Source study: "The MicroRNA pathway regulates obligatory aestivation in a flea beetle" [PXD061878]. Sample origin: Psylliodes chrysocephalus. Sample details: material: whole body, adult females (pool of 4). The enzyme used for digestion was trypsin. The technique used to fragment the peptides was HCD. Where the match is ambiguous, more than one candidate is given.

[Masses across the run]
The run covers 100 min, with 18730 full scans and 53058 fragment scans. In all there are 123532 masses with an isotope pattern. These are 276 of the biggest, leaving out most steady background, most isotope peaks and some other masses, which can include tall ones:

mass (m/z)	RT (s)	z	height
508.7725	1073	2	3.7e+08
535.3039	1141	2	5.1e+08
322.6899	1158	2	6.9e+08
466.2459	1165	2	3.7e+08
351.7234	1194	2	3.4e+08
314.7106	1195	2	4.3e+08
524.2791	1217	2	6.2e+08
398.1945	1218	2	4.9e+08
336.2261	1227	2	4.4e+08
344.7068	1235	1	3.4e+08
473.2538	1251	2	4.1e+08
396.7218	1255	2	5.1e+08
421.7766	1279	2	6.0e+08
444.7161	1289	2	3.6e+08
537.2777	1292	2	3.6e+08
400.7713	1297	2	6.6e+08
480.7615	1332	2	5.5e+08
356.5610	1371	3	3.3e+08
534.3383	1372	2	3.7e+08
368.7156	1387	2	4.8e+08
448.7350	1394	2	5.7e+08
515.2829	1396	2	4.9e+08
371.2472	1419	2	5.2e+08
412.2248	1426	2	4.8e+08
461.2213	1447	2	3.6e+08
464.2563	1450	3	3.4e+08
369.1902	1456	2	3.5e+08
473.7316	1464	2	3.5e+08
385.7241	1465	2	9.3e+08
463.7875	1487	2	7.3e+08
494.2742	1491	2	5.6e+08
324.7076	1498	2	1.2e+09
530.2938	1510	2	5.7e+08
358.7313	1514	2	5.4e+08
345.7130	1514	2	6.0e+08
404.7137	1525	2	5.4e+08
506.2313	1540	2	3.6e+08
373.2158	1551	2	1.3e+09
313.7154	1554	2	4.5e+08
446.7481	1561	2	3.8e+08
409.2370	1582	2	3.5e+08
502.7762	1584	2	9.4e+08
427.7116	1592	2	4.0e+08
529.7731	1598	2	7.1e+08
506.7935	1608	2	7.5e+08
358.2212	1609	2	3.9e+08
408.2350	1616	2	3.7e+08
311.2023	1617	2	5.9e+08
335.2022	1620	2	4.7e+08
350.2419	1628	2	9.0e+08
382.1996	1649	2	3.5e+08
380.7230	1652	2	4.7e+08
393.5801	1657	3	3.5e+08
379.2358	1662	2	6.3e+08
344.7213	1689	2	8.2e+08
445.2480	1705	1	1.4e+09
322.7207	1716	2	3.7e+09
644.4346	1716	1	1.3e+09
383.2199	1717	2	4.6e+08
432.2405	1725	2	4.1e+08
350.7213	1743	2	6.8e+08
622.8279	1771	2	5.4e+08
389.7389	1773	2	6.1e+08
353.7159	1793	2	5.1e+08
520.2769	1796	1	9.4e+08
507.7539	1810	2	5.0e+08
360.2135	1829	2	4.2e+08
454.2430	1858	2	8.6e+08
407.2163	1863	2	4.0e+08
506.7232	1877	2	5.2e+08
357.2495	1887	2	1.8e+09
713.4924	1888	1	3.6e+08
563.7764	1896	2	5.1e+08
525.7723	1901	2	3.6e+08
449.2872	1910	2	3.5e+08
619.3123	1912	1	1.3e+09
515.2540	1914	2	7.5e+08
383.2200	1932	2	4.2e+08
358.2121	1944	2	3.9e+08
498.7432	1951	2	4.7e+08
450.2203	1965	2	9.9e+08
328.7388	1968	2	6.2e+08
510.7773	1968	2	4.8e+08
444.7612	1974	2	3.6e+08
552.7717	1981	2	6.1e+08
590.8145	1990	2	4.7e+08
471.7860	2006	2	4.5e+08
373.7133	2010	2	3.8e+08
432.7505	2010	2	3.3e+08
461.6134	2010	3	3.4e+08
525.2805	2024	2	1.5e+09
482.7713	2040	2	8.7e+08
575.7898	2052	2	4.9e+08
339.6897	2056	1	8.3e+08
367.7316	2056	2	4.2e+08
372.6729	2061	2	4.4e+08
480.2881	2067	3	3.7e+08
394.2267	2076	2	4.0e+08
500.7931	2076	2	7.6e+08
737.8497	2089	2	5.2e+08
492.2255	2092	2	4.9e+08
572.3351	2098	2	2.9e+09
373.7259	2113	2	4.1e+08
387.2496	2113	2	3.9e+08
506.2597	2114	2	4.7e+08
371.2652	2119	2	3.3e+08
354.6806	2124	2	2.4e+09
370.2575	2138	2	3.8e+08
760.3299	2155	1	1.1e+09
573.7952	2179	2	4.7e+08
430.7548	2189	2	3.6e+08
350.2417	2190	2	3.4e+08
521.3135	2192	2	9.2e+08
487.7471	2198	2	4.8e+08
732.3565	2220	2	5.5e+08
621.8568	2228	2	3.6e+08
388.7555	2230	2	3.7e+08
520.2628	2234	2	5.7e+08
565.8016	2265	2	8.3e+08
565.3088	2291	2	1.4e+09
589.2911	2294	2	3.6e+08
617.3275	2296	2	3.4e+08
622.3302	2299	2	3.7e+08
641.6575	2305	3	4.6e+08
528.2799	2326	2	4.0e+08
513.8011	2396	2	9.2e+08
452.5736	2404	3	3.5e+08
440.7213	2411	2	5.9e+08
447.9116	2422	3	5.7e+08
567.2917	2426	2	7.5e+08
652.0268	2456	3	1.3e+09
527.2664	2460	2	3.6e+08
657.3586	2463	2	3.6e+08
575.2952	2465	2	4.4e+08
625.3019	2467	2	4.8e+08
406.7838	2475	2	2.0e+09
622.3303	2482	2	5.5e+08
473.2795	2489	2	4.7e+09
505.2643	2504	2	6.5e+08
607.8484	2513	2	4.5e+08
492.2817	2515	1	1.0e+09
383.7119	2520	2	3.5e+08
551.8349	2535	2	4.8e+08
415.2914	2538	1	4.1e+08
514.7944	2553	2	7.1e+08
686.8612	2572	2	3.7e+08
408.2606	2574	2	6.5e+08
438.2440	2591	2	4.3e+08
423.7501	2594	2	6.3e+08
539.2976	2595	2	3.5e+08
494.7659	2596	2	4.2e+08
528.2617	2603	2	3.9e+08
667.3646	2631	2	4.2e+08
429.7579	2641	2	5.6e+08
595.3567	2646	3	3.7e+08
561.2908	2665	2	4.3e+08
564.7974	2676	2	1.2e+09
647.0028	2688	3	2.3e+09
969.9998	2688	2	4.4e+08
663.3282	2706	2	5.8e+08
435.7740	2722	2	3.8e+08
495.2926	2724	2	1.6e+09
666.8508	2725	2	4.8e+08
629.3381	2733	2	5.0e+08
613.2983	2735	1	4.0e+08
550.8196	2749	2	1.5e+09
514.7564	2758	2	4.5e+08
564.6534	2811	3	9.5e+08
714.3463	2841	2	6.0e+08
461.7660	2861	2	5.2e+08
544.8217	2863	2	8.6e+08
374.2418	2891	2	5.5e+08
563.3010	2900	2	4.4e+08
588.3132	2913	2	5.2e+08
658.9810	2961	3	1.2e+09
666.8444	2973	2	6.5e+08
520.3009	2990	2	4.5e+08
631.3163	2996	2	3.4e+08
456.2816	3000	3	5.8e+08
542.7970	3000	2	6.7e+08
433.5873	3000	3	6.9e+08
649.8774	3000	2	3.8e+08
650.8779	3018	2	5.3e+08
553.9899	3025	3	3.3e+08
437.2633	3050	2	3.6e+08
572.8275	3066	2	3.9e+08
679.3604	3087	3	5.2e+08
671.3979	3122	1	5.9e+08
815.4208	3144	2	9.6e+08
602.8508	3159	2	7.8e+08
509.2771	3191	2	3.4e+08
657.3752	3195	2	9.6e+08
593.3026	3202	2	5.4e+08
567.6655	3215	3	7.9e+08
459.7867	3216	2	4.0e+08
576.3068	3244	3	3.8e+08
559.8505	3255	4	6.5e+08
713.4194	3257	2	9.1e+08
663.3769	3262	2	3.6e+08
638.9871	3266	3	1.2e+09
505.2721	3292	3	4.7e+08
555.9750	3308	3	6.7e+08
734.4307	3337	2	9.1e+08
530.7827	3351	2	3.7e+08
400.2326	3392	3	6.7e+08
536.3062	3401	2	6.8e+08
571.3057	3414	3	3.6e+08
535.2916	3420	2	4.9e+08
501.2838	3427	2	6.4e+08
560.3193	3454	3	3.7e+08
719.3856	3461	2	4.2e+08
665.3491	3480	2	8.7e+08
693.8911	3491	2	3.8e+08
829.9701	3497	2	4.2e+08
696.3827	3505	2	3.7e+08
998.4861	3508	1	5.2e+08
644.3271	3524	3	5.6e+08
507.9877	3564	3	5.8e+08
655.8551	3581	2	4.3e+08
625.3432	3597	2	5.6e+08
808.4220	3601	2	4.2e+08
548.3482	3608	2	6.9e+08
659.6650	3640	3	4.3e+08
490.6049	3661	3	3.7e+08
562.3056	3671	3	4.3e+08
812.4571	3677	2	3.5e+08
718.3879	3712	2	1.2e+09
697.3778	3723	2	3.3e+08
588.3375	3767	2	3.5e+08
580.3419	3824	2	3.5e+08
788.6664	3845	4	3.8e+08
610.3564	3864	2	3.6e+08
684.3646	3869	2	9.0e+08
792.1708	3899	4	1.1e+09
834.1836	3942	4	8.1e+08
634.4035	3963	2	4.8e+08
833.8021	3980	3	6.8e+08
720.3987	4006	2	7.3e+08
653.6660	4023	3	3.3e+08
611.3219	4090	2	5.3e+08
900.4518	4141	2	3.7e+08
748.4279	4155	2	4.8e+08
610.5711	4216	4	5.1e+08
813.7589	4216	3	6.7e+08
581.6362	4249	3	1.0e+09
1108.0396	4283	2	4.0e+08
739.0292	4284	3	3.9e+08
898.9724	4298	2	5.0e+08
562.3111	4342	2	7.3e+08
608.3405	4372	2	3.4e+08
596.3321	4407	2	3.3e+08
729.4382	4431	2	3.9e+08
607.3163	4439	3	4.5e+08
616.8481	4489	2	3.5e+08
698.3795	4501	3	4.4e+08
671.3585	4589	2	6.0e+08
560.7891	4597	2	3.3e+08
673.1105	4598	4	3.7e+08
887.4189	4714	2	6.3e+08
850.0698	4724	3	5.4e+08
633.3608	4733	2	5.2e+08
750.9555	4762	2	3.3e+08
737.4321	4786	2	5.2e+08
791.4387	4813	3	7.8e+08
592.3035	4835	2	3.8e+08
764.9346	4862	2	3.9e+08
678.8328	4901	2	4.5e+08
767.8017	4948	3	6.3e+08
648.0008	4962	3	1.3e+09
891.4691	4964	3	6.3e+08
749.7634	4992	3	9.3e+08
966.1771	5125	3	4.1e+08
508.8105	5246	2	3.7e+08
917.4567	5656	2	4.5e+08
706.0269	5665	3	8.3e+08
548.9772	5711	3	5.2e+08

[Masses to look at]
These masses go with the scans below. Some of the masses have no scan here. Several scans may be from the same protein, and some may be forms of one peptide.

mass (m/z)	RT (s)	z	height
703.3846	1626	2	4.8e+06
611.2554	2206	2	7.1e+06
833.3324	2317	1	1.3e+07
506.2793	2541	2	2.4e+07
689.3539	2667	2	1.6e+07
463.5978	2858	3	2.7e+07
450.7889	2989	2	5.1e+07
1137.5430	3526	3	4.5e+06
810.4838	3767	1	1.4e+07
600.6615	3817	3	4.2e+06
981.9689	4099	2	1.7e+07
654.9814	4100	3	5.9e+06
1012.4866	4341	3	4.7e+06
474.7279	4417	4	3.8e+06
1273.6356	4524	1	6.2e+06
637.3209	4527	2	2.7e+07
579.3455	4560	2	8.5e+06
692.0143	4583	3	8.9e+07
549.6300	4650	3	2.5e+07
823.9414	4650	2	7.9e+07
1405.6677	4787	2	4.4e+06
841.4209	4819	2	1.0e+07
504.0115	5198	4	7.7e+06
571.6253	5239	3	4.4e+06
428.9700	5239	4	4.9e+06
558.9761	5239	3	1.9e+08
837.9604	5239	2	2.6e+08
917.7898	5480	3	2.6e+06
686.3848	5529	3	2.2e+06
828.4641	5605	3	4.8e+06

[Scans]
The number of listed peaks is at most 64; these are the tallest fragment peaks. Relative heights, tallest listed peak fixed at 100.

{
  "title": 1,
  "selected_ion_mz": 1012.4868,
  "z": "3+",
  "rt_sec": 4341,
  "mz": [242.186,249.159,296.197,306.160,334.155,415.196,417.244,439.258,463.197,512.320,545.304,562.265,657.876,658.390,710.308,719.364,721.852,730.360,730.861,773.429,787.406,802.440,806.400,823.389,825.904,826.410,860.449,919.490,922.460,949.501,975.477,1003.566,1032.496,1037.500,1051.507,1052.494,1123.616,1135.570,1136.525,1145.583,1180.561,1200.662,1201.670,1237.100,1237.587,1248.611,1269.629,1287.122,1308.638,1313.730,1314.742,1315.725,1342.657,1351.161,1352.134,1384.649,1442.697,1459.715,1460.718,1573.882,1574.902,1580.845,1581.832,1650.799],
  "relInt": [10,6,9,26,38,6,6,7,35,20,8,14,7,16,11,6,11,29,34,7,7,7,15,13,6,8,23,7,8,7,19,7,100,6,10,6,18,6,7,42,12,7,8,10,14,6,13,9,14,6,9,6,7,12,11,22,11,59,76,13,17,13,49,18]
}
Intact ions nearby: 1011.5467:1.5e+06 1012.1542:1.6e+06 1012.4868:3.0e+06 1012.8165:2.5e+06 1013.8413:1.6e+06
Putative peptide: FWEVISAEHGIDPSGTYIGDSDLQLER with an M+1 precursor (high)
Protein: a variant or close relative of Tubulin beta chain (PSYICH_LOCUS1846, A0A9P0G355)
What each peak is: 306.160 = a2 | 334.155 = b2 | 415.196 = internal WEV | 417.244 = y3 | 463.197 = b3 | 545.304 = y4 | 562.265 = b4 | 658.390 = y5 | 825.904 = y15^2 | 826.410 = y15^2 iso1 | 860.449 = y7 | 975.477 = y8 | 1032.496 = y9 | 1145.583 = y10 | 1180.561 = y22^2 | 1237.100 = y23^2 | 1269.629 = b11 | 1308.638 = y11 | 1351.161 = y25^2 | 1384.649 = b12 | 1650.799 = y15

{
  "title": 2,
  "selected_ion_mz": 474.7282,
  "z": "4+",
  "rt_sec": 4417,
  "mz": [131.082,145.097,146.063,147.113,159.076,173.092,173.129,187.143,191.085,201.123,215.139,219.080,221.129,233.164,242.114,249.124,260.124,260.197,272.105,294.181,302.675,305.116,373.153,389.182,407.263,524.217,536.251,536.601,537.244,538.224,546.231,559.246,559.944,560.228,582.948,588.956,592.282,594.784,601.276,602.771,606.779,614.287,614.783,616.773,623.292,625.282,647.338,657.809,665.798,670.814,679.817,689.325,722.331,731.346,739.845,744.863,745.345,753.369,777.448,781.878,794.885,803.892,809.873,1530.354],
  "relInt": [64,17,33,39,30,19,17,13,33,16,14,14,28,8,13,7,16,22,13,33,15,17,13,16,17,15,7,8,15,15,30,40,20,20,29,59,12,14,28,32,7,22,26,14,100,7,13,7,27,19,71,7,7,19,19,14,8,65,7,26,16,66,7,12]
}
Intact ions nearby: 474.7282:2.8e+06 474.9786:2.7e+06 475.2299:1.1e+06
Putative peptide: MSATFIGNSTAIQELFK, carrying a calcium ion in place of two protons (+37.947 Da) at an undetermined site (fairly high)
Protein: Tubulin beta chain (PSYICH_LOCUS1846, A0A9P0G355)
What each peak is: 147.113 = y1 | 191.085 = a2 | 219.080 = b2 | 242.114 = internal SAT-H2O | 260.124 = internal SAT | 272.105 = b3-H2O | 294.181 = y2 | 373.153 = b4-H2O | 407.263 = y3 | 594.784 = y10^2 | 614.287 = y11-H2O^2 | 614.783 = y11-NH3^2 | 623.292 = y11^2 | 753.369 = y13^2 | 794.885 = y14-H2O^2 | 803.892 = y14^2

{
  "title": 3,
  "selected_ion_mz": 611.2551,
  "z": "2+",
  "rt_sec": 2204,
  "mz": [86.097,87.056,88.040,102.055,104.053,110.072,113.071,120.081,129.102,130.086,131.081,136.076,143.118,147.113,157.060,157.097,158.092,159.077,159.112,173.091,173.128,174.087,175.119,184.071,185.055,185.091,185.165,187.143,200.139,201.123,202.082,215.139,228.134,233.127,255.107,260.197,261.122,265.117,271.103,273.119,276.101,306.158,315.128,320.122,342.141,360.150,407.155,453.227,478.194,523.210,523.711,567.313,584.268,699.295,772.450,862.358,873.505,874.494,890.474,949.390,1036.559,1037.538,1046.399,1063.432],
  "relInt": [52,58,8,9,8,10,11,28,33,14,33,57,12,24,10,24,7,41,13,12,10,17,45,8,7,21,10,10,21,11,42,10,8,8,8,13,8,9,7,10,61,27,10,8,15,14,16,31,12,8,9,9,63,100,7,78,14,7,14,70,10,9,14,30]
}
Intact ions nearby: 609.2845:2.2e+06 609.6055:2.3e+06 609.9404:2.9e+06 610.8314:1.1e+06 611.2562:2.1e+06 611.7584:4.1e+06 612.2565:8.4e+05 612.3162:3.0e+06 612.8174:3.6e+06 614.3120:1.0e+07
Putative peptide: ASNSYDMFMR (high)
Protein: Aspartate--tRNA ligase, cytoplasmic (PSYICH_LOCUS49, A0A9P0G6Y5)
What each peak is: 87.056 = imm(N) | 88.040 = imm(D) | 104.053 = imm(M) | 120.081 = imm(F) | 131.081 = a2 | 136.076 = imm(Y) | 158.092 = y1-NH3 | 159.077 = b2 | 174.087 = internal SN-CO | 175.119 = y1 | 184.071 = internal SN-H2O | 202.082 = internal SN | 255.107 = b3-H2O | 273.119 = b3 | 306.158 = y2 | 342.141 = b4-H2O | 360.150 = b4 | 453.227 = y3 | 523.210 = b5 | 523.711 = y8-NH3^2 | 584.268 = y4 | 699.295 = y5 | 862.358 = y6 | 949.390 = y7 | 1046.399 = y8-NH3 | 1063.432 = y8

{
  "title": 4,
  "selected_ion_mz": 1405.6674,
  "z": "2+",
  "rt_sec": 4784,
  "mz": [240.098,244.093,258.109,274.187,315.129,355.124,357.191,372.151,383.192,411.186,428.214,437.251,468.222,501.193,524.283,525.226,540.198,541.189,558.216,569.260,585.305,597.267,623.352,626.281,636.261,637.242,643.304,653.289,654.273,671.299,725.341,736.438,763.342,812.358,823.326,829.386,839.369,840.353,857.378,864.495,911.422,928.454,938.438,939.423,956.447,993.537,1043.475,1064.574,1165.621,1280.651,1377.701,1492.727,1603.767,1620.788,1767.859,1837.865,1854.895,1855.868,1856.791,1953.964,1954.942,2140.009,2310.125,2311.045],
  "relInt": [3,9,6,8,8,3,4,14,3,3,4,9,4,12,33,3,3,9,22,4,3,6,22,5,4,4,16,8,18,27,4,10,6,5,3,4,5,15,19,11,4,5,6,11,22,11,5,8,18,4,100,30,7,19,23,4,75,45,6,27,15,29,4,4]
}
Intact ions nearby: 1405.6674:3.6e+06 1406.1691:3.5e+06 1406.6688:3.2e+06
Putative peptide: unidentified

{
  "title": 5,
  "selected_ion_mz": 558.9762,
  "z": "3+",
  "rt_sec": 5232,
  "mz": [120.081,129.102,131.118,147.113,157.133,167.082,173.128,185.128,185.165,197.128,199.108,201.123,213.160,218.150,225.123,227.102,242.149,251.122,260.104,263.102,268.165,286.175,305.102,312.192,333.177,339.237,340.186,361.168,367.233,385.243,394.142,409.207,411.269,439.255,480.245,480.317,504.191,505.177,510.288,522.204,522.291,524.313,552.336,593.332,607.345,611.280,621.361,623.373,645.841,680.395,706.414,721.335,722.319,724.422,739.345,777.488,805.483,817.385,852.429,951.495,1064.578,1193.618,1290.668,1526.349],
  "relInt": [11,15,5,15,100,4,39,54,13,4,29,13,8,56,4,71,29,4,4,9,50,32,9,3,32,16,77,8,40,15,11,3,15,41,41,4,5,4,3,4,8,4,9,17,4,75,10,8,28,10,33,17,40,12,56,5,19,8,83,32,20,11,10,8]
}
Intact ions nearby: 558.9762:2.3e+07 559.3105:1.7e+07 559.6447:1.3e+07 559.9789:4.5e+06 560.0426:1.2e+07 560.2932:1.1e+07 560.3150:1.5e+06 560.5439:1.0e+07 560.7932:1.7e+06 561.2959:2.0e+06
Putative peptide: ALTVPELVLQMFDAK (high)
Protein: a variant or close relative of Tubulin beta chain (PSYICH_LOCUS1846, A0A9P0G355)
What each peak is: 120.081 = imm(F) | 129.102 = y1-H2O | 147.113 = y1 | 157.133 = a2 | 185.128 = b2 | 185.165 = internal LV-CO | 197.128 = internal VP | 199.108 = internal PE-CO | 201.123 = y2-NH3 | 213.160 = internal LV | 218.150 = y2 | 227.102 = internal PE | 242.149 = internal LQ | 260.104 = internal QM | 263.102 = internal FD | 268.165 = b3-H2O | 286.175 = b3 | 333.177 = y3 | 340.186 = internal PEL | 361.168 = y6-H2O^2 | 367.233 = b4-H2O | 385.243 = b4 | 394.142 = internal MFD | 439.255 = internal VPEL | 480.245 = y4 | 522.204 = internal QMFD | 552.336 = internal PELVL | 593.332 = b6-H2O | 611.280 = y5 | 645.841 = y11^2 | 680.395 = internal PELVLQ | 706.414 = b7-H2O | 721.335 = y6-H2O | 722.319 = y6-NH3 | 724.422 = b7 | 739.345 = y6 | 805.483 = b8-H2O | 852.429 = y7 | 951.495 = y8 | 1064.578 = y9 | 1193.618 = y10 | 1290.668 = y11

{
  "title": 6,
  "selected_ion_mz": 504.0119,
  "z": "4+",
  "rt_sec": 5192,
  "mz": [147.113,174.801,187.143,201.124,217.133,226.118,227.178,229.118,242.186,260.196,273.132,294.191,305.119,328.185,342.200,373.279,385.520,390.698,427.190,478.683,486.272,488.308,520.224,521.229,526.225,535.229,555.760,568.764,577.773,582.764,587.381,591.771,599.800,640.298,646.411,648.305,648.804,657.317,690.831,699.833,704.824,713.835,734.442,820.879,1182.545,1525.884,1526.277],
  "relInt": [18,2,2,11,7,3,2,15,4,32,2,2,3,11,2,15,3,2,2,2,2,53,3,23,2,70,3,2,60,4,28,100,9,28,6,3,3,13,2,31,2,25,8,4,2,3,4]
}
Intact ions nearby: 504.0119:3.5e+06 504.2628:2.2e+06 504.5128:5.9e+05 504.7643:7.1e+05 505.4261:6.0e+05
Putative peptide: none found

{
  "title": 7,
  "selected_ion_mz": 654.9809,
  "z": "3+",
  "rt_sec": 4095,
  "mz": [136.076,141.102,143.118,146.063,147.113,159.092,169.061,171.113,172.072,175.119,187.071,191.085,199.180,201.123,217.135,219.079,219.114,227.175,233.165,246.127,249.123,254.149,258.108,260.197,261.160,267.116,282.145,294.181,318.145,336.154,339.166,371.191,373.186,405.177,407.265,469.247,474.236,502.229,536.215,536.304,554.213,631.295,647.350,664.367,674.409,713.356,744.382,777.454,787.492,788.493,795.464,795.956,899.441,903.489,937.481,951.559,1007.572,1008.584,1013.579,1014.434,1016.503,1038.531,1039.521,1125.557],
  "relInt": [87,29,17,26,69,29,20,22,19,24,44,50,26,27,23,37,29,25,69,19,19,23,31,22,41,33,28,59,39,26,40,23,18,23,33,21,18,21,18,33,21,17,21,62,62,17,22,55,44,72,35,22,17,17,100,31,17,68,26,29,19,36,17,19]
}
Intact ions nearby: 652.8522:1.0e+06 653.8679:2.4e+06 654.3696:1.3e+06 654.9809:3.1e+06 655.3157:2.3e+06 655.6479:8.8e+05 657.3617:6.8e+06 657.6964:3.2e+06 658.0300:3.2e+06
Putative peptide: MSSTFIGNSTC[Carbamidomethyl]IQELFK (high)
Protein: a variant or close relative of Tubulin beta chain (PSYICH_LOCUS1846, A0A9P0G355)
What each peak is: 147.113 = y1 | 191.085 = a2 | 219.079 = b2 | 294.181 = y2 | 318.145 = internal STF-H2O | 336.154 = internal STF | 371.191 = internal IQE | 407.265 = y3 | 469.247 = y7^2 | 536.215 = b5-H2O | 536.304 = y4 | 664.367 = y5 | 777.454 = y6 | 937.481 = y7 | 1038.531 = y8 | 1125.557 = y9

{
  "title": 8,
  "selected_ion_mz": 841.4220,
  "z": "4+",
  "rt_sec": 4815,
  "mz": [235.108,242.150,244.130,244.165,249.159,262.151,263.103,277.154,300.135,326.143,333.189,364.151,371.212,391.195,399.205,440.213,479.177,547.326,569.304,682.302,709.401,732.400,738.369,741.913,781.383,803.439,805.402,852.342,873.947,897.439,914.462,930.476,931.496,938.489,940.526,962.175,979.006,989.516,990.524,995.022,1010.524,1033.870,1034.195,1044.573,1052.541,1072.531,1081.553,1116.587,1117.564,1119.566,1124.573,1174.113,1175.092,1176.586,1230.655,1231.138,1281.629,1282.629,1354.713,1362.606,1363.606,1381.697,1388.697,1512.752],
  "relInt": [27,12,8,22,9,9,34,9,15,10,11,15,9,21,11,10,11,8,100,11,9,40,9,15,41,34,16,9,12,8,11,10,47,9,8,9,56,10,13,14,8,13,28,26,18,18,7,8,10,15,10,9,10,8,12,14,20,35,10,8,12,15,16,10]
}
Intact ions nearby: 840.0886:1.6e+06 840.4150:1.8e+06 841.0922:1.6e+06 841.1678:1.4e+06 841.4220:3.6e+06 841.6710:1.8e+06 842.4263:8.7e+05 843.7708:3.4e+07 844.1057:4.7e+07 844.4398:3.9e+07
Putative peptide: FDTDFYILDKFPLAVRPFYTMPDPNNPK with an M+1 precursor (high)
Protein: Aspartate--tRNA ligase, cytoplasmic (PSYICH_LOCUS49, A0A9P0G6Y5)
What each peak is: 235.108 = a2 | 244.130 = internal DK | 244.165 = y2 | 249.159 = internal YI-CO | 263.103 = b2 | 277.154 = internal YI | 364.151 = b3 | 391.195 = y7^2 | 479.177 = b4 | 569.304 = y5 | 781.383 = y7 | 930.476 = y16^2 | 979.006 = y17^2 | 1033.870 = y26^3 | 1034.195 = y26^3 iso1 | 1052.541 = y18^2 | 1072.531 = b27^3 | 1116.587 = y19^2 | 1174.113 = y20^2 | 1175.092 = b19^2 | 1230.655 = y21^2 | 1282.629 = b21-NH3^2

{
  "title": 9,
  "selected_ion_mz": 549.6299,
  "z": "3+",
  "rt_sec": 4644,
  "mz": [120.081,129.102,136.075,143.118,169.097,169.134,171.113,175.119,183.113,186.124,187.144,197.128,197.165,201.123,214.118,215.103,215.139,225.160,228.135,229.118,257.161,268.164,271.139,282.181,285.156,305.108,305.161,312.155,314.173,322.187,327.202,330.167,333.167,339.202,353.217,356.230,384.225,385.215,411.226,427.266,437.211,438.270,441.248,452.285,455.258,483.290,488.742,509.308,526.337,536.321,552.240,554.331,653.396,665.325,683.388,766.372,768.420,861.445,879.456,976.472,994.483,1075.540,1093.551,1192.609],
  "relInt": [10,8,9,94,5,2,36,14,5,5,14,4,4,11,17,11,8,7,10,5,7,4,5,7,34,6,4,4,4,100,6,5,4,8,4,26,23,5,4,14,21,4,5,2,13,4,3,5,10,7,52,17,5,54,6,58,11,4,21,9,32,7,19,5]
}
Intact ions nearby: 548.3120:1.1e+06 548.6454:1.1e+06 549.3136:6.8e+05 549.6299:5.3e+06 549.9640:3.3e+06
Putative peptide: GLGGVAVVDLTLDDFR (high)
Protein: GH18 domain-containing protein (PSYICH_LOCUS14918, A0A9P0D5I4)
What each peak is: 120.081 = imm(F) | 143.118 = a2 | 171.113 = b2 | 175.119 = y1 | 187.144 = internal LT-CO | 197.128 = internal LT-H2O | 201.123 = internal DL-CO | 214.118 = internal GGV | 215.103 = internal VD | 215.139 = internal LT | 228.135 = b3 | 229.118 = internal DL | 257.161 = a4 | 285.156 = b4 | 305.161 = y2-NH3 | 312.155 = internal DLT-H2O | 314.173 = internal VVD | 322.187 = y2 | 327.202 = internal LGGV | 330.167 = internal DLT | 333.167 = y5^2 | 356.230 = a5 | 384.225 = b5 | 427.266 = a6 | 437.211 = y3 | 455.258 = b6 | 488.742 = y8-H2O^2 | 526.337 = a7 | 536.321 = b7-H2O | 552.240 = y4 | 554.331 = b7 | 653.396 = b8 | 665.325 = y5 | 766.372 = y6 | 768.420 = b9 | 861.445 = y7-H2O | 879.456 = y7 | 976.472 = y8-H2O | 994.483 = y8 | 1075.540 = y9-H2O | 1093.551 = y9 | 1192.609 = y10

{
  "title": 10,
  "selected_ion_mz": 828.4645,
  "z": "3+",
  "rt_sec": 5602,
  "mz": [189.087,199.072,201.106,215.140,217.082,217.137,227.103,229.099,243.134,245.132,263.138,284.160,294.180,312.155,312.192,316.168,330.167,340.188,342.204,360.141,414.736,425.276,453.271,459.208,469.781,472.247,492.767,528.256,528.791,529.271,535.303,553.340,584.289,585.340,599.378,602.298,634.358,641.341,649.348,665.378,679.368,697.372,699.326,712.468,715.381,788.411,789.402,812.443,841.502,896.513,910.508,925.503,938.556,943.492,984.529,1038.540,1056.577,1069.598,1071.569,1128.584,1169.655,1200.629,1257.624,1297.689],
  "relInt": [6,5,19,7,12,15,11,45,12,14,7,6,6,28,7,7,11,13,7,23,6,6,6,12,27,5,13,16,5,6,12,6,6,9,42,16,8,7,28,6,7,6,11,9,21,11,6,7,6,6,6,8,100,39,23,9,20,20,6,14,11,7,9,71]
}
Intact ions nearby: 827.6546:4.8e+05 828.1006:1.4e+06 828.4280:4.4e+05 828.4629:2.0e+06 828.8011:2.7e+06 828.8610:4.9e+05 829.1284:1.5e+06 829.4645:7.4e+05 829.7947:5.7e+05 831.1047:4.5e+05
Putative peptide: TLSILGLENTETRKPEPTTPKR with an M+2 precursor (very low)
What each peak is: 215.140 = b2 | 284.160 = b3-H2O | 414.736 = y7^2 | 585.340 = y5-NH3 | 925.503 = y8

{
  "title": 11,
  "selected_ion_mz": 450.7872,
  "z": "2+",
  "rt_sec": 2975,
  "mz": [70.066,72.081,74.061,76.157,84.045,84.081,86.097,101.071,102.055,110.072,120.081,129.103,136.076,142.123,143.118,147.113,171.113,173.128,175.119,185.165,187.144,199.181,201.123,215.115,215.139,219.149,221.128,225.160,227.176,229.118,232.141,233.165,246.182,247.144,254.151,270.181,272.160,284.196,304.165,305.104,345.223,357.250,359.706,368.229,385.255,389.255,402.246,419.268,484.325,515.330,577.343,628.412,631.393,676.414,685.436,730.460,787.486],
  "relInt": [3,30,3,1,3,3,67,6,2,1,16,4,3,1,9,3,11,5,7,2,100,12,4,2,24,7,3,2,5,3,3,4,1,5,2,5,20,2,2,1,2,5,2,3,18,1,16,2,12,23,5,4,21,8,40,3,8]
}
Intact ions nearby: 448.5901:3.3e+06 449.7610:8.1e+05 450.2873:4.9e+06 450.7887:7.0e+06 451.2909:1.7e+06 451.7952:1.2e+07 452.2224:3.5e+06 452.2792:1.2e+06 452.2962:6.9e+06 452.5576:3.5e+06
Putative peptide: LGVFVPLR (fairly high)
Protein: CRAL-TRIO domain-containing protein (PSYICH_LOCUS2258, A0A9P0G783)
What each peak is: 70.066 = imm(P) | 72.081 = imm(V) | 86.097 = imm(L/I) | 120.081 = imm(F) | 143.118 = a2 | 171.113 = b2 | 175.119 = y1 | 270.181 = b3 | 304.165 = internal GVF | 368.229 = y3-NH3 | 385.255 = y3 | 484.325 = y4 | 631.393 = y5 | 730.460 = y6 | 787.486 = y7

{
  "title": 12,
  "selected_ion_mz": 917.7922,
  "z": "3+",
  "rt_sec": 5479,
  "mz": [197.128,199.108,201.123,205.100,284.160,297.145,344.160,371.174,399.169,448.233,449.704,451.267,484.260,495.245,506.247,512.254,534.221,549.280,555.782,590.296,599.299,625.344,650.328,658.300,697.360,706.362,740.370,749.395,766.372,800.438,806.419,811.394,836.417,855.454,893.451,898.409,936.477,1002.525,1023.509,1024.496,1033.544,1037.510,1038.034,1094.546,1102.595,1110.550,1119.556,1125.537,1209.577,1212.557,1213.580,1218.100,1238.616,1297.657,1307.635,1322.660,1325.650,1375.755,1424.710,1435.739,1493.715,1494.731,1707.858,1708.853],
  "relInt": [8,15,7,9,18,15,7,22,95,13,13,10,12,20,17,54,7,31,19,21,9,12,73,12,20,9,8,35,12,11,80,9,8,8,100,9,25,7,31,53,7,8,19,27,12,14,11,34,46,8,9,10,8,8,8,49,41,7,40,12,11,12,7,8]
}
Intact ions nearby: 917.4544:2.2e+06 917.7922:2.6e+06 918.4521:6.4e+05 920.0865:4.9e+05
Putative peptide: LTTPTYGDLNHLVSLTMSGVTTC[Carbamidomethyl]LR with an M+1 precursor (low) or LTTPTYGDLN[Deamidated]HLVSLTMSGVTTC[Carbamidomethyl]LR (very low)
Protein: Tubulin beta chain (PSYICH_LOCUS1846, A0A9P0G355), if the peptide is right
What each peak is under the best match: 197.128 = b2-H2O | 199.108 = internal TP | 201.123 = internal SL | 448.233 = y3 | 534.221 = internal PTYGD | 549.280 = y4 | 650.328 = y5 | 749.395 = y6 | 806.419 = y7 | 893.451 = y8 | 1024.496 = y9 | 1037.510 = y19^2 | 1110.550 = y20-NH3^2 | 1125.537 = y10 | 1209.577 = y22-NH3^2 | 1213.580 = b11 | 1218.100 = y22^2 | 1238.616 = y11 | 1307.635 = y12-H2O | 1325.650 = y12 | 1424.710 = y13

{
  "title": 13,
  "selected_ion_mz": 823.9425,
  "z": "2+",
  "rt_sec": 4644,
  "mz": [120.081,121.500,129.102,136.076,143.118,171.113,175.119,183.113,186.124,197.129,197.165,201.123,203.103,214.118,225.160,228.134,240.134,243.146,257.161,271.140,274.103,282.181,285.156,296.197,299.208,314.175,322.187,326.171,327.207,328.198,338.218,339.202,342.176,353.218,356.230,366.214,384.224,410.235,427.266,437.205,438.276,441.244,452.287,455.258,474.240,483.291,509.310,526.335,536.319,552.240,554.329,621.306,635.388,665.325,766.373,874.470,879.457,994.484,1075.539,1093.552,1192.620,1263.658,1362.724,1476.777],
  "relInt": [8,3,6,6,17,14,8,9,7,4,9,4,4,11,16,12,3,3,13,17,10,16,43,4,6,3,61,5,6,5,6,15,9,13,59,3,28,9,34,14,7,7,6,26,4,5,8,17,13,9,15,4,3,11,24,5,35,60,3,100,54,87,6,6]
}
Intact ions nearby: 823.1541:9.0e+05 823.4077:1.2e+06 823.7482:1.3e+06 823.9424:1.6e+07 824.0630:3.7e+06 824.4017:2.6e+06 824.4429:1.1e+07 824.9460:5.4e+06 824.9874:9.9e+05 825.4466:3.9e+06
The same neutral mass as scan 9, in a different charge state and at about the same time. Shared peaks include scan 9's y2, y4, y5, y6, y7, y8, y9 and y10.
Putative peptide: GLGGVAVVDLTLDDFR (high)
Protein: GH18 domain-containing protein (PSYICH_LOCUS14918, A0A9P0D5I4)
What each peak is: 120.081 = imm(F) | 143.118 = a2 | 171.113 = b2 | 175.119 = y1 | 214.118 = internal GGV | 228.134 = b3 | 257.161 = a4 | 285.156 = b4 | 322.187 = y2 | 356.230 = a5 | 366.214 = b5-H2O | 384.224 = b5 | 427.266 = a6 | 455.258 = b6 | 526.335 = a7 | 536.319 = b7-H2O | 552.240 = y4 | 554.329 = b7 | 635.388 = b8-H2O | 665.325 = y5 | 766.373 = y6 | 879.457 = y7 | 994.484 = y8 | 1075.539 = y9-H2O | 1093.552 = y9 | 1192.620 = y10 | 1263.658 = y11 | 1362.724 = y12 | 1476.777 = y14

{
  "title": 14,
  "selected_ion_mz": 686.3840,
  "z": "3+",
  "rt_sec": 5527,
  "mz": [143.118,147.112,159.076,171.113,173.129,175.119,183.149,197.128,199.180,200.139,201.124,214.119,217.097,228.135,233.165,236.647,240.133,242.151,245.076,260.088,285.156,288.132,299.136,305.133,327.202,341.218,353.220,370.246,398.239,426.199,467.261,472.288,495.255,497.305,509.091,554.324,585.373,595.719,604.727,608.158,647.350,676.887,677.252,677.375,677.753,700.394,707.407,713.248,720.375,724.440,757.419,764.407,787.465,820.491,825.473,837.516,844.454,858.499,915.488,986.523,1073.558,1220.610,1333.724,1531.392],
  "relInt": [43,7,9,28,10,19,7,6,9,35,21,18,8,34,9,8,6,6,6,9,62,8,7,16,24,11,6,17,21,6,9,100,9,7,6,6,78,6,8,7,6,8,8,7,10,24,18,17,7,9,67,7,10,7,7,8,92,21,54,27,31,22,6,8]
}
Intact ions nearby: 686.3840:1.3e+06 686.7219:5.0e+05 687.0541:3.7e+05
Putative peptide: GLNIVNLLFSAASGDLPSLR (high)
Protein: glutaminase (PSYICH_LOCUS4157, A0A9P0CJB7)
What each peak is: 143.118 = a2 | 159.076 = internal SA | 171.113 = b2 | 173.129 = internal SL-CO | 175.119 = y1 | 201.124 = internal SL | 214.119 = internal VN | 228.135 = y4-NH3^2 | 236.647 = y4^2 | 260.088 = internal SGD | 285.156 = b3 | 327.202 = internal NIV | 341.218 = internal LNI | 370.246 = a4 | 398.239 = b4 | 472.288 = y4 | 497.305 = b5 | 585.373 = y5 | 700.394 = y6 | 707.407 = b7-NH3 | 724.440 = b7 | 757.419 = y7 | 820.491 = b8-NH3 | 837.516 = b8 | 844.454 = y8 | 915.488 = y9 | 986.523 = y10 | 1073.558 = y11 | 1220.610 = y12 | 1333.724 = y13

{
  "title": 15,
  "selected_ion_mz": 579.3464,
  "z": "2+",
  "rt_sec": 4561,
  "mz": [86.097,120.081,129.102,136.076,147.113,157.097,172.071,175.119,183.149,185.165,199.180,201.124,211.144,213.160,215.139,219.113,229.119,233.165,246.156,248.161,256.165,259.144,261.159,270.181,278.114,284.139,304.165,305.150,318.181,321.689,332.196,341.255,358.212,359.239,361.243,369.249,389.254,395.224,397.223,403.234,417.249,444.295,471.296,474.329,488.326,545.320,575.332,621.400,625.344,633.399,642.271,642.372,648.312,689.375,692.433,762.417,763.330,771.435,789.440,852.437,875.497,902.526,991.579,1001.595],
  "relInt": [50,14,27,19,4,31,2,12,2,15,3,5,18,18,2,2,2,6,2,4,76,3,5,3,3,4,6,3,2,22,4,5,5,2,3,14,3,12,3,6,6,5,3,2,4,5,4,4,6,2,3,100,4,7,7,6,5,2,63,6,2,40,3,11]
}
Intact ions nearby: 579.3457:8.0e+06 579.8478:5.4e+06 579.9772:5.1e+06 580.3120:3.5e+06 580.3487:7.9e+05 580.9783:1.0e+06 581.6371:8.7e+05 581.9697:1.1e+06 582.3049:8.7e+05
Putative peptide: GVVLFPWLAR (high)
Protein: ApaG domain-containing protein (PSYICH_LOCUS12739, A0A9P0GDQ0)
What each peak is: 86.097 = imm(L/I) | 120.081 = imm(F) | 129.102 = a2 | 157.097 = b2 | 175.119 = y1 | 185.165 = internal VL-CO | 213.160 = internal VL | 233.165 = internal LF-CO | 246.156 = y2 | 256.165 = b3 | 261.159 = internal LF | 284.139 = internal PW | 321.689 = y5^2 | 341.255 = a4 | 358.212 = internal LFP | 359.239 = y3 | 369.249 = b4 | 395.224 = y6^2 | 397.223 = internal PWL | 545.320 = y4 | 625.344 = y5-NH3 | 642.372 = y5 | 789.440 = y6 | 902.526 = y7 | 1001.595 = y8

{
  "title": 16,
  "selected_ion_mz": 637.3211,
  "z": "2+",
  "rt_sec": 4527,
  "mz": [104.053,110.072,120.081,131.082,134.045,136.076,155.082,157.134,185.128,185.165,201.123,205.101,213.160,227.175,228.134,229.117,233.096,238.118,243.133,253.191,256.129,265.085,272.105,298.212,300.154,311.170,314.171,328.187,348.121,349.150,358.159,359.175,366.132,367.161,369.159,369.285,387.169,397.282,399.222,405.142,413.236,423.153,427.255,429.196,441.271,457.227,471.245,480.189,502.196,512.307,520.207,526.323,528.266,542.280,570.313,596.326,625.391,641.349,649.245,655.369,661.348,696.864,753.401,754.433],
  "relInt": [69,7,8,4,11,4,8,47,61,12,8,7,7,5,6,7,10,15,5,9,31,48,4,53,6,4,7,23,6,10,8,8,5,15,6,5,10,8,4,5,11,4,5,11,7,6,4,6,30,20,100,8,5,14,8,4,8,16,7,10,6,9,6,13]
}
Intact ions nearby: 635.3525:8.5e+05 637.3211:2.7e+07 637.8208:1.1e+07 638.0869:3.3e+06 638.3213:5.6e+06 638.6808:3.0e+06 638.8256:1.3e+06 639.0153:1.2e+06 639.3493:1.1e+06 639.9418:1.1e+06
Putative peptide: AILVDLEPGTMD (high)
Protein: Tubulin beta chain (PSYICH_LOCUS1846, A0A9P0G355)
What each peak is: 104.053 = imm(M) | 134.045 = y1 | 155.082 = internal PG | 157.134 = a2 | 185.128 = b2 | 185.165 = internal LV-CO | 201.123 = internal DL-CO | 205.101 = internal TM-CO | 213.160 = internal LV | 227.175 = internal IL | 229.117 = internal DL | 233.096 = internal TM | 238.118 = internal PGT-H2O | 243.133 = internal LE | 256.129 = internal PGT | 265.085 = y2 | 298.212 = b3 | 328.187 = internal LVD | 348.121 = y3-H2O | 358.159 = internal DLE | 366.132 = y3 | 369.285 = a4 | 387.169 = internal PGTM | 397.282 = b4 | 405.142 = y4-H2O | 423.153 = y4 | 441.271 = internal ILVD | 457.227 = internal VDLE | 502.196 = y5-H2O | 512.307 = b5 | 520.207 = y5 | 625.391 = b6 | 649.245 = y6 | 754.433 = b7

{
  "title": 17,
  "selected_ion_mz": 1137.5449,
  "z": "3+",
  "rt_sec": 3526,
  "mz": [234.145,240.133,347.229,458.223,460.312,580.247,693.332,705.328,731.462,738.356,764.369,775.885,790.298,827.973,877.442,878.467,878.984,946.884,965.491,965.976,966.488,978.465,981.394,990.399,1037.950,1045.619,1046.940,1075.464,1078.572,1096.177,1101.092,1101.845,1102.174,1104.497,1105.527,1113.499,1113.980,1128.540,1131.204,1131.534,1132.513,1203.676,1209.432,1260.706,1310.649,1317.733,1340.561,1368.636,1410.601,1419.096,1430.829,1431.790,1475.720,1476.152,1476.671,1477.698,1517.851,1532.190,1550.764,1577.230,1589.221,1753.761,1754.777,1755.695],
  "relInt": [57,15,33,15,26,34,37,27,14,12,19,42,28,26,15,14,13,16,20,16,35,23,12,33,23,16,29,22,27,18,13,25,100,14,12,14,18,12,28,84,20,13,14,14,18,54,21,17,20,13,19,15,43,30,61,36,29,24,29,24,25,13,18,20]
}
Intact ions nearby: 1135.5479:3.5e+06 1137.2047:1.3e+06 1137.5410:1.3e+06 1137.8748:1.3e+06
Putative peptide: KEAEGC[Carbamidomethyl]DC[Carbamidomethyl]MQGFQLTHSLGGGTGSGLGTLLISK with an M+1 precursor (high)
Protein: a variant or close relative of Tubulin beta chain (PSYICH_LOCUS1846, A0A9P0G355)
What each peak is: 234.145 = y2 | 240.133 = b2-H2O | 347.229 = y3 | 458.223 = b4 | 460.312 = y4 | 731.462 = y7 | 790.298 = b7 | 827.973 = y18^2 | 878.467 = y19^2 | 946.884 = b16^2 | 981.394 = b17-H2O^2 | 990.399 = b17^2 | 1037.950 = b18-H2O^2 | 1045.619 = y11 | 1046.940 = b18^2 | 1075.464 = b19^2 | 1101.092 = y23^2 | 1131.204 = p-H2O^3 | 1131.534 = p-NH3^3 | 1203.676 = y13 | 1209.432 = b10 | 1260.706 = y14 | 1310.649 = y26^2 | 1317.733 = y15 | 1410.601 = b28-NH3^2 | 1419.096 = b28^2 | 1430.829 = y16 | 1476.671 = y29^2 | 1517.851 = y17 | 1532.190 = b30^2 | 1755.695 = b15

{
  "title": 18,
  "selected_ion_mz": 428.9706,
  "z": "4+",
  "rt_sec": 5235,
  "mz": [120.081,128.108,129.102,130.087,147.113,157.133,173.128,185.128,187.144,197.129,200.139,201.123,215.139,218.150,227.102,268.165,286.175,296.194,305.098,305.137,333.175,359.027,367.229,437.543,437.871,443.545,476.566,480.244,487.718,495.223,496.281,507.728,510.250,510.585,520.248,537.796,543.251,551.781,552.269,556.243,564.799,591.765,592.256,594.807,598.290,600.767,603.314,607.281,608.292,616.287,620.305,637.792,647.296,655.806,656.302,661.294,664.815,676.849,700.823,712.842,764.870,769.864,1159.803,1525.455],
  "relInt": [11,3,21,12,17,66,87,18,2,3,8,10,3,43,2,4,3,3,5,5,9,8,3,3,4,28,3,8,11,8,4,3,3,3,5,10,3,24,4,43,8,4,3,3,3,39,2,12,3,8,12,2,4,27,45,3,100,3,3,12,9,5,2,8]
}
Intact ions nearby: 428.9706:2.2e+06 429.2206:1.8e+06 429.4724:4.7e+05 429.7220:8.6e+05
Against scan 5, this peptide measures about 37.95 Da heavier. Recurring here: scan 5's b2, b3, y1, y2, y3 and y4. Shifted by that mass, divided by the ion's charge: that scan's y11^2 to 664.815.
Putative peptide: ALTVPELVLQMFDAK + a calcium ion in place of two protons (+37.947 Da) (site open) (fairly high)
Protein: a variant or close relative of Tubulin beta chain (PSYICH_LOCUS1846, A0A9P0G355)
What each peak is: 120.081 = imm(F) | 129.102 = y1-H2O | 130.087 = y1-NH3 | 147.113 = y1 | 157.133 = a2 | 185.128 = b2 | 187.144 = internal LT-CO | 197.129 = internal VP | 200.139 = y2-H2O | 201.123 = y2-NH3 | 215.139 = internal LT | 218.150 = y2 | 268.165 = b3-H2O | 286.175 = b3 | 333.175 = y3 | 367.229 = b4-H2O | 480.244 = y4 | 607.281 = y10-H2O^2 | 616.287 = y10^2 | 655.806 = y11-H2O^2 | 656.302 = y11-NH3^2 | 664.815 = y11^2 | 764.870 = y13^2

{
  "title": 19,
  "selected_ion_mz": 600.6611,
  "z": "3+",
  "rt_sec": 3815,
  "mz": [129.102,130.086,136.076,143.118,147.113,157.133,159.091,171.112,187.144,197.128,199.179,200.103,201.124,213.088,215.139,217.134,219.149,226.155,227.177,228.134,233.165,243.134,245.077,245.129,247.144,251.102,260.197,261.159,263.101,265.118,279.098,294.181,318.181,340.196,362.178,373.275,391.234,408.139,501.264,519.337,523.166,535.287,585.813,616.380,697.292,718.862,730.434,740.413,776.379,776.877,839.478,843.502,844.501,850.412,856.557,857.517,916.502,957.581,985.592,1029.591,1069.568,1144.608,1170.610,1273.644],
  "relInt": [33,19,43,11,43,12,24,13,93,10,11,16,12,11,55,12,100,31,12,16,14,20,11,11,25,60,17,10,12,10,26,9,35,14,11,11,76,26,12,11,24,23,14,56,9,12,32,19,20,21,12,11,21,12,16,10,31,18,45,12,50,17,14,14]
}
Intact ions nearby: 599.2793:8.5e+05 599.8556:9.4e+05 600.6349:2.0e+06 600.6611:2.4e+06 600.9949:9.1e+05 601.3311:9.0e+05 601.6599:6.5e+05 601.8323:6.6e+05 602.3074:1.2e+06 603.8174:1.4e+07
Putative peptide: LGFLAQTPDEFAHIIK (fairly high)
Protein: GDP-Man:Man(3)GlcNAc(2)-PP-Dol alpha-1,2-mannosyltransferase (PSYICH_LOCUS8197, A0A9P0GE34)
What each peak is: 129.102 = y1-H2O | 130.086 = y1-NH3 | 143.118 = a2 | 147.113 = y1 | 171.112 = b2 | 187.144 = y3^2 | 260.197 = y2 | 318.181 = b3 | 535.287 = y9^2 | 585.813 = y10^2 | 697.292 = internal PDEFAH | 839.478 = y7-H2O | 1069.568 = y9 | 1170.610 = y10

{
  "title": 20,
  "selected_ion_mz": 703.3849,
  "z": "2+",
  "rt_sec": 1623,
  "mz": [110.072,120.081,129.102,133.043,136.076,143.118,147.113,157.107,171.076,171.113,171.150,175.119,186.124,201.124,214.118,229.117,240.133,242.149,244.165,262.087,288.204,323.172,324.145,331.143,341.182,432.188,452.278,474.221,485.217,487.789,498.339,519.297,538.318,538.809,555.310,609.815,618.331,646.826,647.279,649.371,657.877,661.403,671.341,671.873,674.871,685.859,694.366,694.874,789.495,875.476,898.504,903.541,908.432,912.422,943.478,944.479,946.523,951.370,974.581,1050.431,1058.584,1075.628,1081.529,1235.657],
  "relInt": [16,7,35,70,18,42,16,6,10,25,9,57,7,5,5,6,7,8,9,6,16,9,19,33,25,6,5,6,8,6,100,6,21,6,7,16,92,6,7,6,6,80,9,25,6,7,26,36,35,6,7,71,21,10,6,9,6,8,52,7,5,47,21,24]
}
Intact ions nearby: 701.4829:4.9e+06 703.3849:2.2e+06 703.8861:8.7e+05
Putative peptide: GLC[Carbamidomethyl]TANKYPILR (high)
Protein: GH18 domain-containing protein (PSYICH_LOCUS14918, A0A9P0D5I4)
What each peak is: 133.043 = imm(C(cam)) | 136.076 = imm(Y) | 143.118 = a2 | 157.107 = y1-H2O | 171.113 = b2 | 175.119 = y1 | 262.087 = internal C[Carbamidomethyl]T | 288.204 = y2 | 331.143 = b3 | 432.188 = b4 | 452.278 = y7^2 | 485.217 = b5-H2O | 487.789 = y8^2 | 498.339 = y4 | 538.318 = y9^2 | 609.815 = y10-NH3^2 | 618.331 = y10^2 | 661.403 = y5 | 674.871 = y11^2 | 694.874 = p-NH3^2 | 789.495 = y6 | 903.541 = y7 | 908.432 = b8 | 974.581 = y8 | 1058.584 = y9-NH3 | 1075.628 = y9 | 1235.657 = y10

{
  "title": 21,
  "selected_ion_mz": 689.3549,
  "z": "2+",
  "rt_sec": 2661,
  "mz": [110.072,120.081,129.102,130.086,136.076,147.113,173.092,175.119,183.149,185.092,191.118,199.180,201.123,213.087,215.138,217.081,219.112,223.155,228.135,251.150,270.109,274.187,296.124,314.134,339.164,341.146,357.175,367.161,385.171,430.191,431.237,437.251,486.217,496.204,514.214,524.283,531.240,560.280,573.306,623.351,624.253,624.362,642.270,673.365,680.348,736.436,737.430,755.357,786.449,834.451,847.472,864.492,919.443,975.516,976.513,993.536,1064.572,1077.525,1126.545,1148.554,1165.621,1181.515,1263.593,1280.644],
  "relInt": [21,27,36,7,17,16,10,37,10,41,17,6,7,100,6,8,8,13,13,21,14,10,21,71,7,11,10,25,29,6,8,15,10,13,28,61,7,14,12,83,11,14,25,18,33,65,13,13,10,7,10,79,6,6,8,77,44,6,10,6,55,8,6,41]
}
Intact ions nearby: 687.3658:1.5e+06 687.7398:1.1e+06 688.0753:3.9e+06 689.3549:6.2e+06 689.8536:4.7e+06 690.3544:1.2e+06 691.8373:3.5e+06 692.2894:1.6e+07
Putative peptide: PDTAEQIVSYVR (high)
Protein: GH18 domain-containing protein (PSYICH_LOCUS14918, A0A9P0D5I4)
What each peak is: 136.076 = imm(Y) | 173.092 = internal TA | 175.119 = y1 | 185.092 = a2 | 213.087 = b2 | 217.081 = internal DT | 274.187 = y2 | 296.124 = b3-H2O | 314.134 = b3 | 357.175 = a4 | 367.161 = b4-H2O | 385.171 = b4 | 430.191 = internal TAEQ | 437.251 = y3 | 486.217 = a5 | 496.204 = b5-H2O | 514.214 = b5 | 524.283 = y4 | 623.351 = y5 | 642.270 = b6 | 680.348 = p-H2O^2 | 736.436 = y6 | 755.357 = b7 | 847.472 = y7-NH3 | 864.492 = y7 | 975.516 = y8-H2O | 976.513 = y8-NH3 | 993.536 = y8 | 1064.572 = y9 | 1165.621 = y10 | 1280.644 = y11

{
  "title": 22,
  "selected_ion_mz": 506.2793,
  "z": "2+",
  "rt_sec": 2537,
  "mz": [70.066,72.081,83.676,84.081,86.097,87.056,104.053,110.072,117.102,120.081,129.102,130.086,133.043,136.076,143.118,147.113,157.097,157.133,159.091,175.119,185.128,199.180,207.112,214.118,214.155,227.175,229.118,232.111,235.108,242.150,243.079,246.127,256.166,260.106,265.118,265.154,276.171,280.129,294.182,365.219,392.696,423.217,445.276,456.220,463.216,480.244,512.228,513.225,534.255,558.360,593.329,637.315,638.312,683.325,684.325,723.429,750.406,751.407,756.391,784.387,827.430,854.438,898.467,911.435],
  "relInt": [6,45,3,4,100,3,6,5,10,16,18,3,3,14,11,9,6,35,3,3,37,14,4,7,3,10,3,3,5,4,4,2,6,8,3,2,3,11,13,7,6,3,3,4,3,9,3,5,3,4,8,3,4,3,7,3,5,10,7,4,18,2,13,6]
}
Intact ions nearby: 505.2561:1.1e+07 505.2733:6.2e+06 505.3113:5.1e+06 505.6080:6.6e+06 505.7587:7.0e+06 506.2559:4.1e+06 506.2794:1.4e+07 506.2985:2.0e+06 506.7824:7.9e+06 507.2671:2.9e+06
Putative peptide: IAAYIDAFK (high)
Protein: Aspartate--tRNA ligase, cytoplasmic (PSYICH_LOCUS49, A0A9P0G6Y5)
What each peak is: 84.081 = imm(K-NH3) | 86.097 = imm(L/I) | 120.081 = imm(F) | 129.102 = y1-H2O | 130.086 = y1-NH3 | 136.076 = imm(Y) | 147.113 = y1 | 157.133 = a2 | 185.128 = b2 | 207.112 = internal AY-CO | 229.118 = internal ID | 232.111 = y4-NH3^2 | 235.108 = internal AY | 256.166 = b3 | 276.171 = y2-H2O | 294.182 = y2 | 365.219 = y3 | 463.216 = y4-NH3 | 480.244 = y4 | 593.329 = y5 | 756.391 = y6 | 827.430 = y7 | 898.467 = y8

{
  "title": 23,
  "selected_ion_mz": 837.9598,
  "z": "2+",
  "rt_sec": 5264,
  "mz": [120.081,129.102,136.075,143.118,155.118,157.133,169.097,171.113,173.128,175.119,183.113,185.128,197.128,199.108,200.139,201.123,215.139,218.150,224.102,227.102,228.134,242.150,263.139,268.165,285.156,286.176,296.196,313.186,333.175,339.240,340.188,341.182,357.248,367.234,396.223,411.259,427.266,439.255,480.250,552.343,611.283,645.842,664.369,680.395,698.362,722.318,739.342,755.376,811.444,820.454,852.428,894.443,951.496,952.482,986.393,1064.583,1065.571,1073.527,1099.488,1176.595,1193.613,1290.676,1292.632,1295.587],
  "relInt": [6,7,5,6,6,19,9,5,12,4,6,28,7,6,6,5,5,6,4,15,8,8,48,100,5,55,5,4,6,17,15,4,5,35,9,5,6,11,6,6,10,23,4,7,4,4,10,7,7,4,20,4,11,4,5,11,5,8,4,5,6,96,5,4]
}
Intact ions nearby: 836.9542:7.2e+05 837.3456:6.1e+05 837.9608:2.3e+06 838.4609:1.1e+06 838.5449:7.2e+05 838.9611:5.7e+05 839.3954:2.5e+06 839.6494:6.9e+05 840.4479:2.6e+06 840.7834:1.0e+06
The same neutral mass as scan 5, in a different charge state. Shared peaks include scan 5's y5, y6, y7, y8, y9, y10, y11 and y11^2.
Putative peptide: ALTVPELVLQMFDAK (high)
Protein: a variant or close relative of Tubulin beta chain (PSYICH_LOCUS1846, A0A9P0G355)
What each peak is: 120.081 = imm(F) | 129.102 = y1-H2O | 157.133 = a2 | 185.128 = b2 | 197.128 = internal VP | 199.108 = internal PE-CO | 200.139 = y2-H2O | 201.123 = y2-NH3 | 215.139 = internal LT | 218.150 = y2 | 227.102 = internal PE | 242.150 = internal LQ | 268.165 = b3-H2O | 286.176 = b3 | 333.175 = y3 | 340.188 = internal PEL | 367.234 = b4-H2O | 411.259 = internal LTVP | 439.255 = internal VPEL | 480.250 = y4 | 552.343 = internal PELVL | 611.283 = y5 | 645.842 = y11^2 | 680.395 = internal PELVLQ | 722.318 = y6-NH3 | 739.342 = y6 | 852.428 = y7 | 951.496 = y8 | 1064.583 = y9 | 1176.595 = y10-NH3 | 1193.613 = y10 | 1290.676 = y11

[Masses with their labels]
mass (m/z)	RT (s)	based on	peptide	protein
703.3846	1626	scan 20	GLC[Carbamidomethyl]TANKYPILR	GH18 domain-containing protein (A0A9P0D5I4)
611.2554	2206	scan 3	ASNSYDMFMR	Aspartate--tRNA ligase, cytoplasmic (A0A9P0G6Y5)
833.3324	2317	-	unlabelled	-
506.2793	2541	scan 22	IAAYIDAFK	Aspartate--tRNA ligase, cytoplasmic (A0A9P0G6Y5)
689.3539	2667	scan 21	PDTAEQIVSYVR	GH18 domain-containing protein (A0A9P0D5I4)
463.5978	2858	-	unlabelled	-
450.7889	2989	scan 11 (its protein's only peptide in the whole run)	LGVFVPLR	CRAL-TRIO domain-containing protein (A0A9P0G783) (rests on one peptide)
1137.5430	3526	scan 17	KEAEGC[Carbamidomethyl]DC[Carbamidomethyl]MQGFQLTHSLGGGTGSGLGTLLISK with an M+1 precursor	a variant or close relative of Tubulin beta chain (A0A9P0G355)
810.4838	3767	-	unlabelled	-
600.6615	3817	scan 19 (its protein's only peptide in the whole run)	LGFLAQTPDEFAHIIK	GDP-Man:Man(3)GlcNAc(2)-PP-Dol alpha-1,2-mannosyltransferase (A0A9P0GE34) (rests on one peptide)
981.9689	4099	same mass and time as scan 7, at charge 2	MSSTFIGNSTC[Carbamidomethyl]IQELFK	a variant or close relative of Tubulin beta chain (A0A9P0G355)
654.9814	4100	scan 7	MSSTFIGNSTC[Carbamidomethyl]IQELFK	a variant or close relative of Tubulin beta chain (A0A9P0G355)
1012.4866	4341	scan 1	FWEVISAEHGIDPSGTYIGDSDLQLER with an M+1 precursor	a variant or close relative of Tubulin beta chain (A0A9P0G355)
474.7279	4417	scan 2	MSATFIGNSTAIQELFK, carrying a calcium ion in place of two protons (+37.947 Da) at an undetermined site	Tubulin beta chain (A0A9P0G355)
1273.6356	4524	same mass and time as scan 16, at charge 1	AILVDLEPGTMD	Tubulin beta chain (A0A9P0G355)
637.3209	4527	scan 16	AILVDLEPGTMD	Tubulin beta chain (A0A9P0G355)
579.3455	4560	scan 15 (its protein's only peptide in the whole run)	GVVLFPWLAR	ApaG domain-containing protein (A0A9P0GDQ0) (rests on one peptide)
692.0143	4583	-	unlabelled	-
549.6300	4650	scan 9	GLGGVAVVDLTLDDFR	GH18 domain-containing protein (A0A9P0D5I4)
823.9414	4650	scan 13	GLGGVAVVDLTLDDFR	GH18 domain-containing protein (A0A9P0D5I4)
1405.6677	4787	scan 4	unlabelled	-
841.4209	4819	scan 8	FDTDFYILDKFPLAVRPFYTMPDPNNPK with an M+1 precursor	Aspartate--tRNA ligase, cytoplasmic (A0A9P0G6Y5)
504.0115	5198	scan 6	unlabelled	-
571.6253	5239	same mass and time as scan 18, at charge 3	ALTVPELVLQMFDAK with a calcium ion in place of two protons (+37.947 Da); the site is not settled	a variant or close relative of Tubulin beta chain (A0A9P0G355)
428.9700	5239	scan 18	ALTVPELVLQMFDAK plus a calcium ion in place of two protons (+37.947 Da), site not determined	a variant or close relative of Tubulin beta chain (A0A9P0G355)
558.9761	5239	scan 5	ALTVPELVLQMFDAK	a variant or close relative of Tubulin beta chain (A0A9P0G355)
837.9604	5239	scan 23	ALTVPELVLQMFDAK	a variant or close relative of Tubulin beta chain (A0A9P0G355)
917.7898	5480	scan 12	LTTPTYGDLNHLVSLTMSGVTTC[Carbamidomethyl]LR with an M+1 precursor (only a guess)	Tubulin beta chain (A0A9P0G355), if the peptide is right
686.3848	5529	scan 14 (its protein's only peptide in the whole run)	GLNIVNLLFSAASGDLPSLR	glutaminase (A0A9P0CJB7) (rests on one peptide)
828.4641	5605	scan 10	TLSILGLENTETRKPEPTTPKR with an M+2 precursor (only a guess)	-

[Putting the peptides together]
- Scans 1, 2, 5, 7, 16, 17, 18 and 23: 6 peptides of Tubulin beta chain (PSYICH_LOCUS1846, A0A9P0G355) or of its close relatives. Scan 12 may belong here too.
- Scans 3, 8 and 22: 3 peptides of Aspartate--tRNA ligase, cytoplasmic (PSYICH_LOCUS49, A0A9P0G6Y5). These scans cover residues 410-447 and 478-486 of its 527 residues.
- Scans 9, 13, 20 and 21: 3 peptides of GH18 domain-containing protein (PSYICH_LOCUS14918, A0A9P0D5I4). These scans cover residues 436-447 and 450-477 of its 484 residues.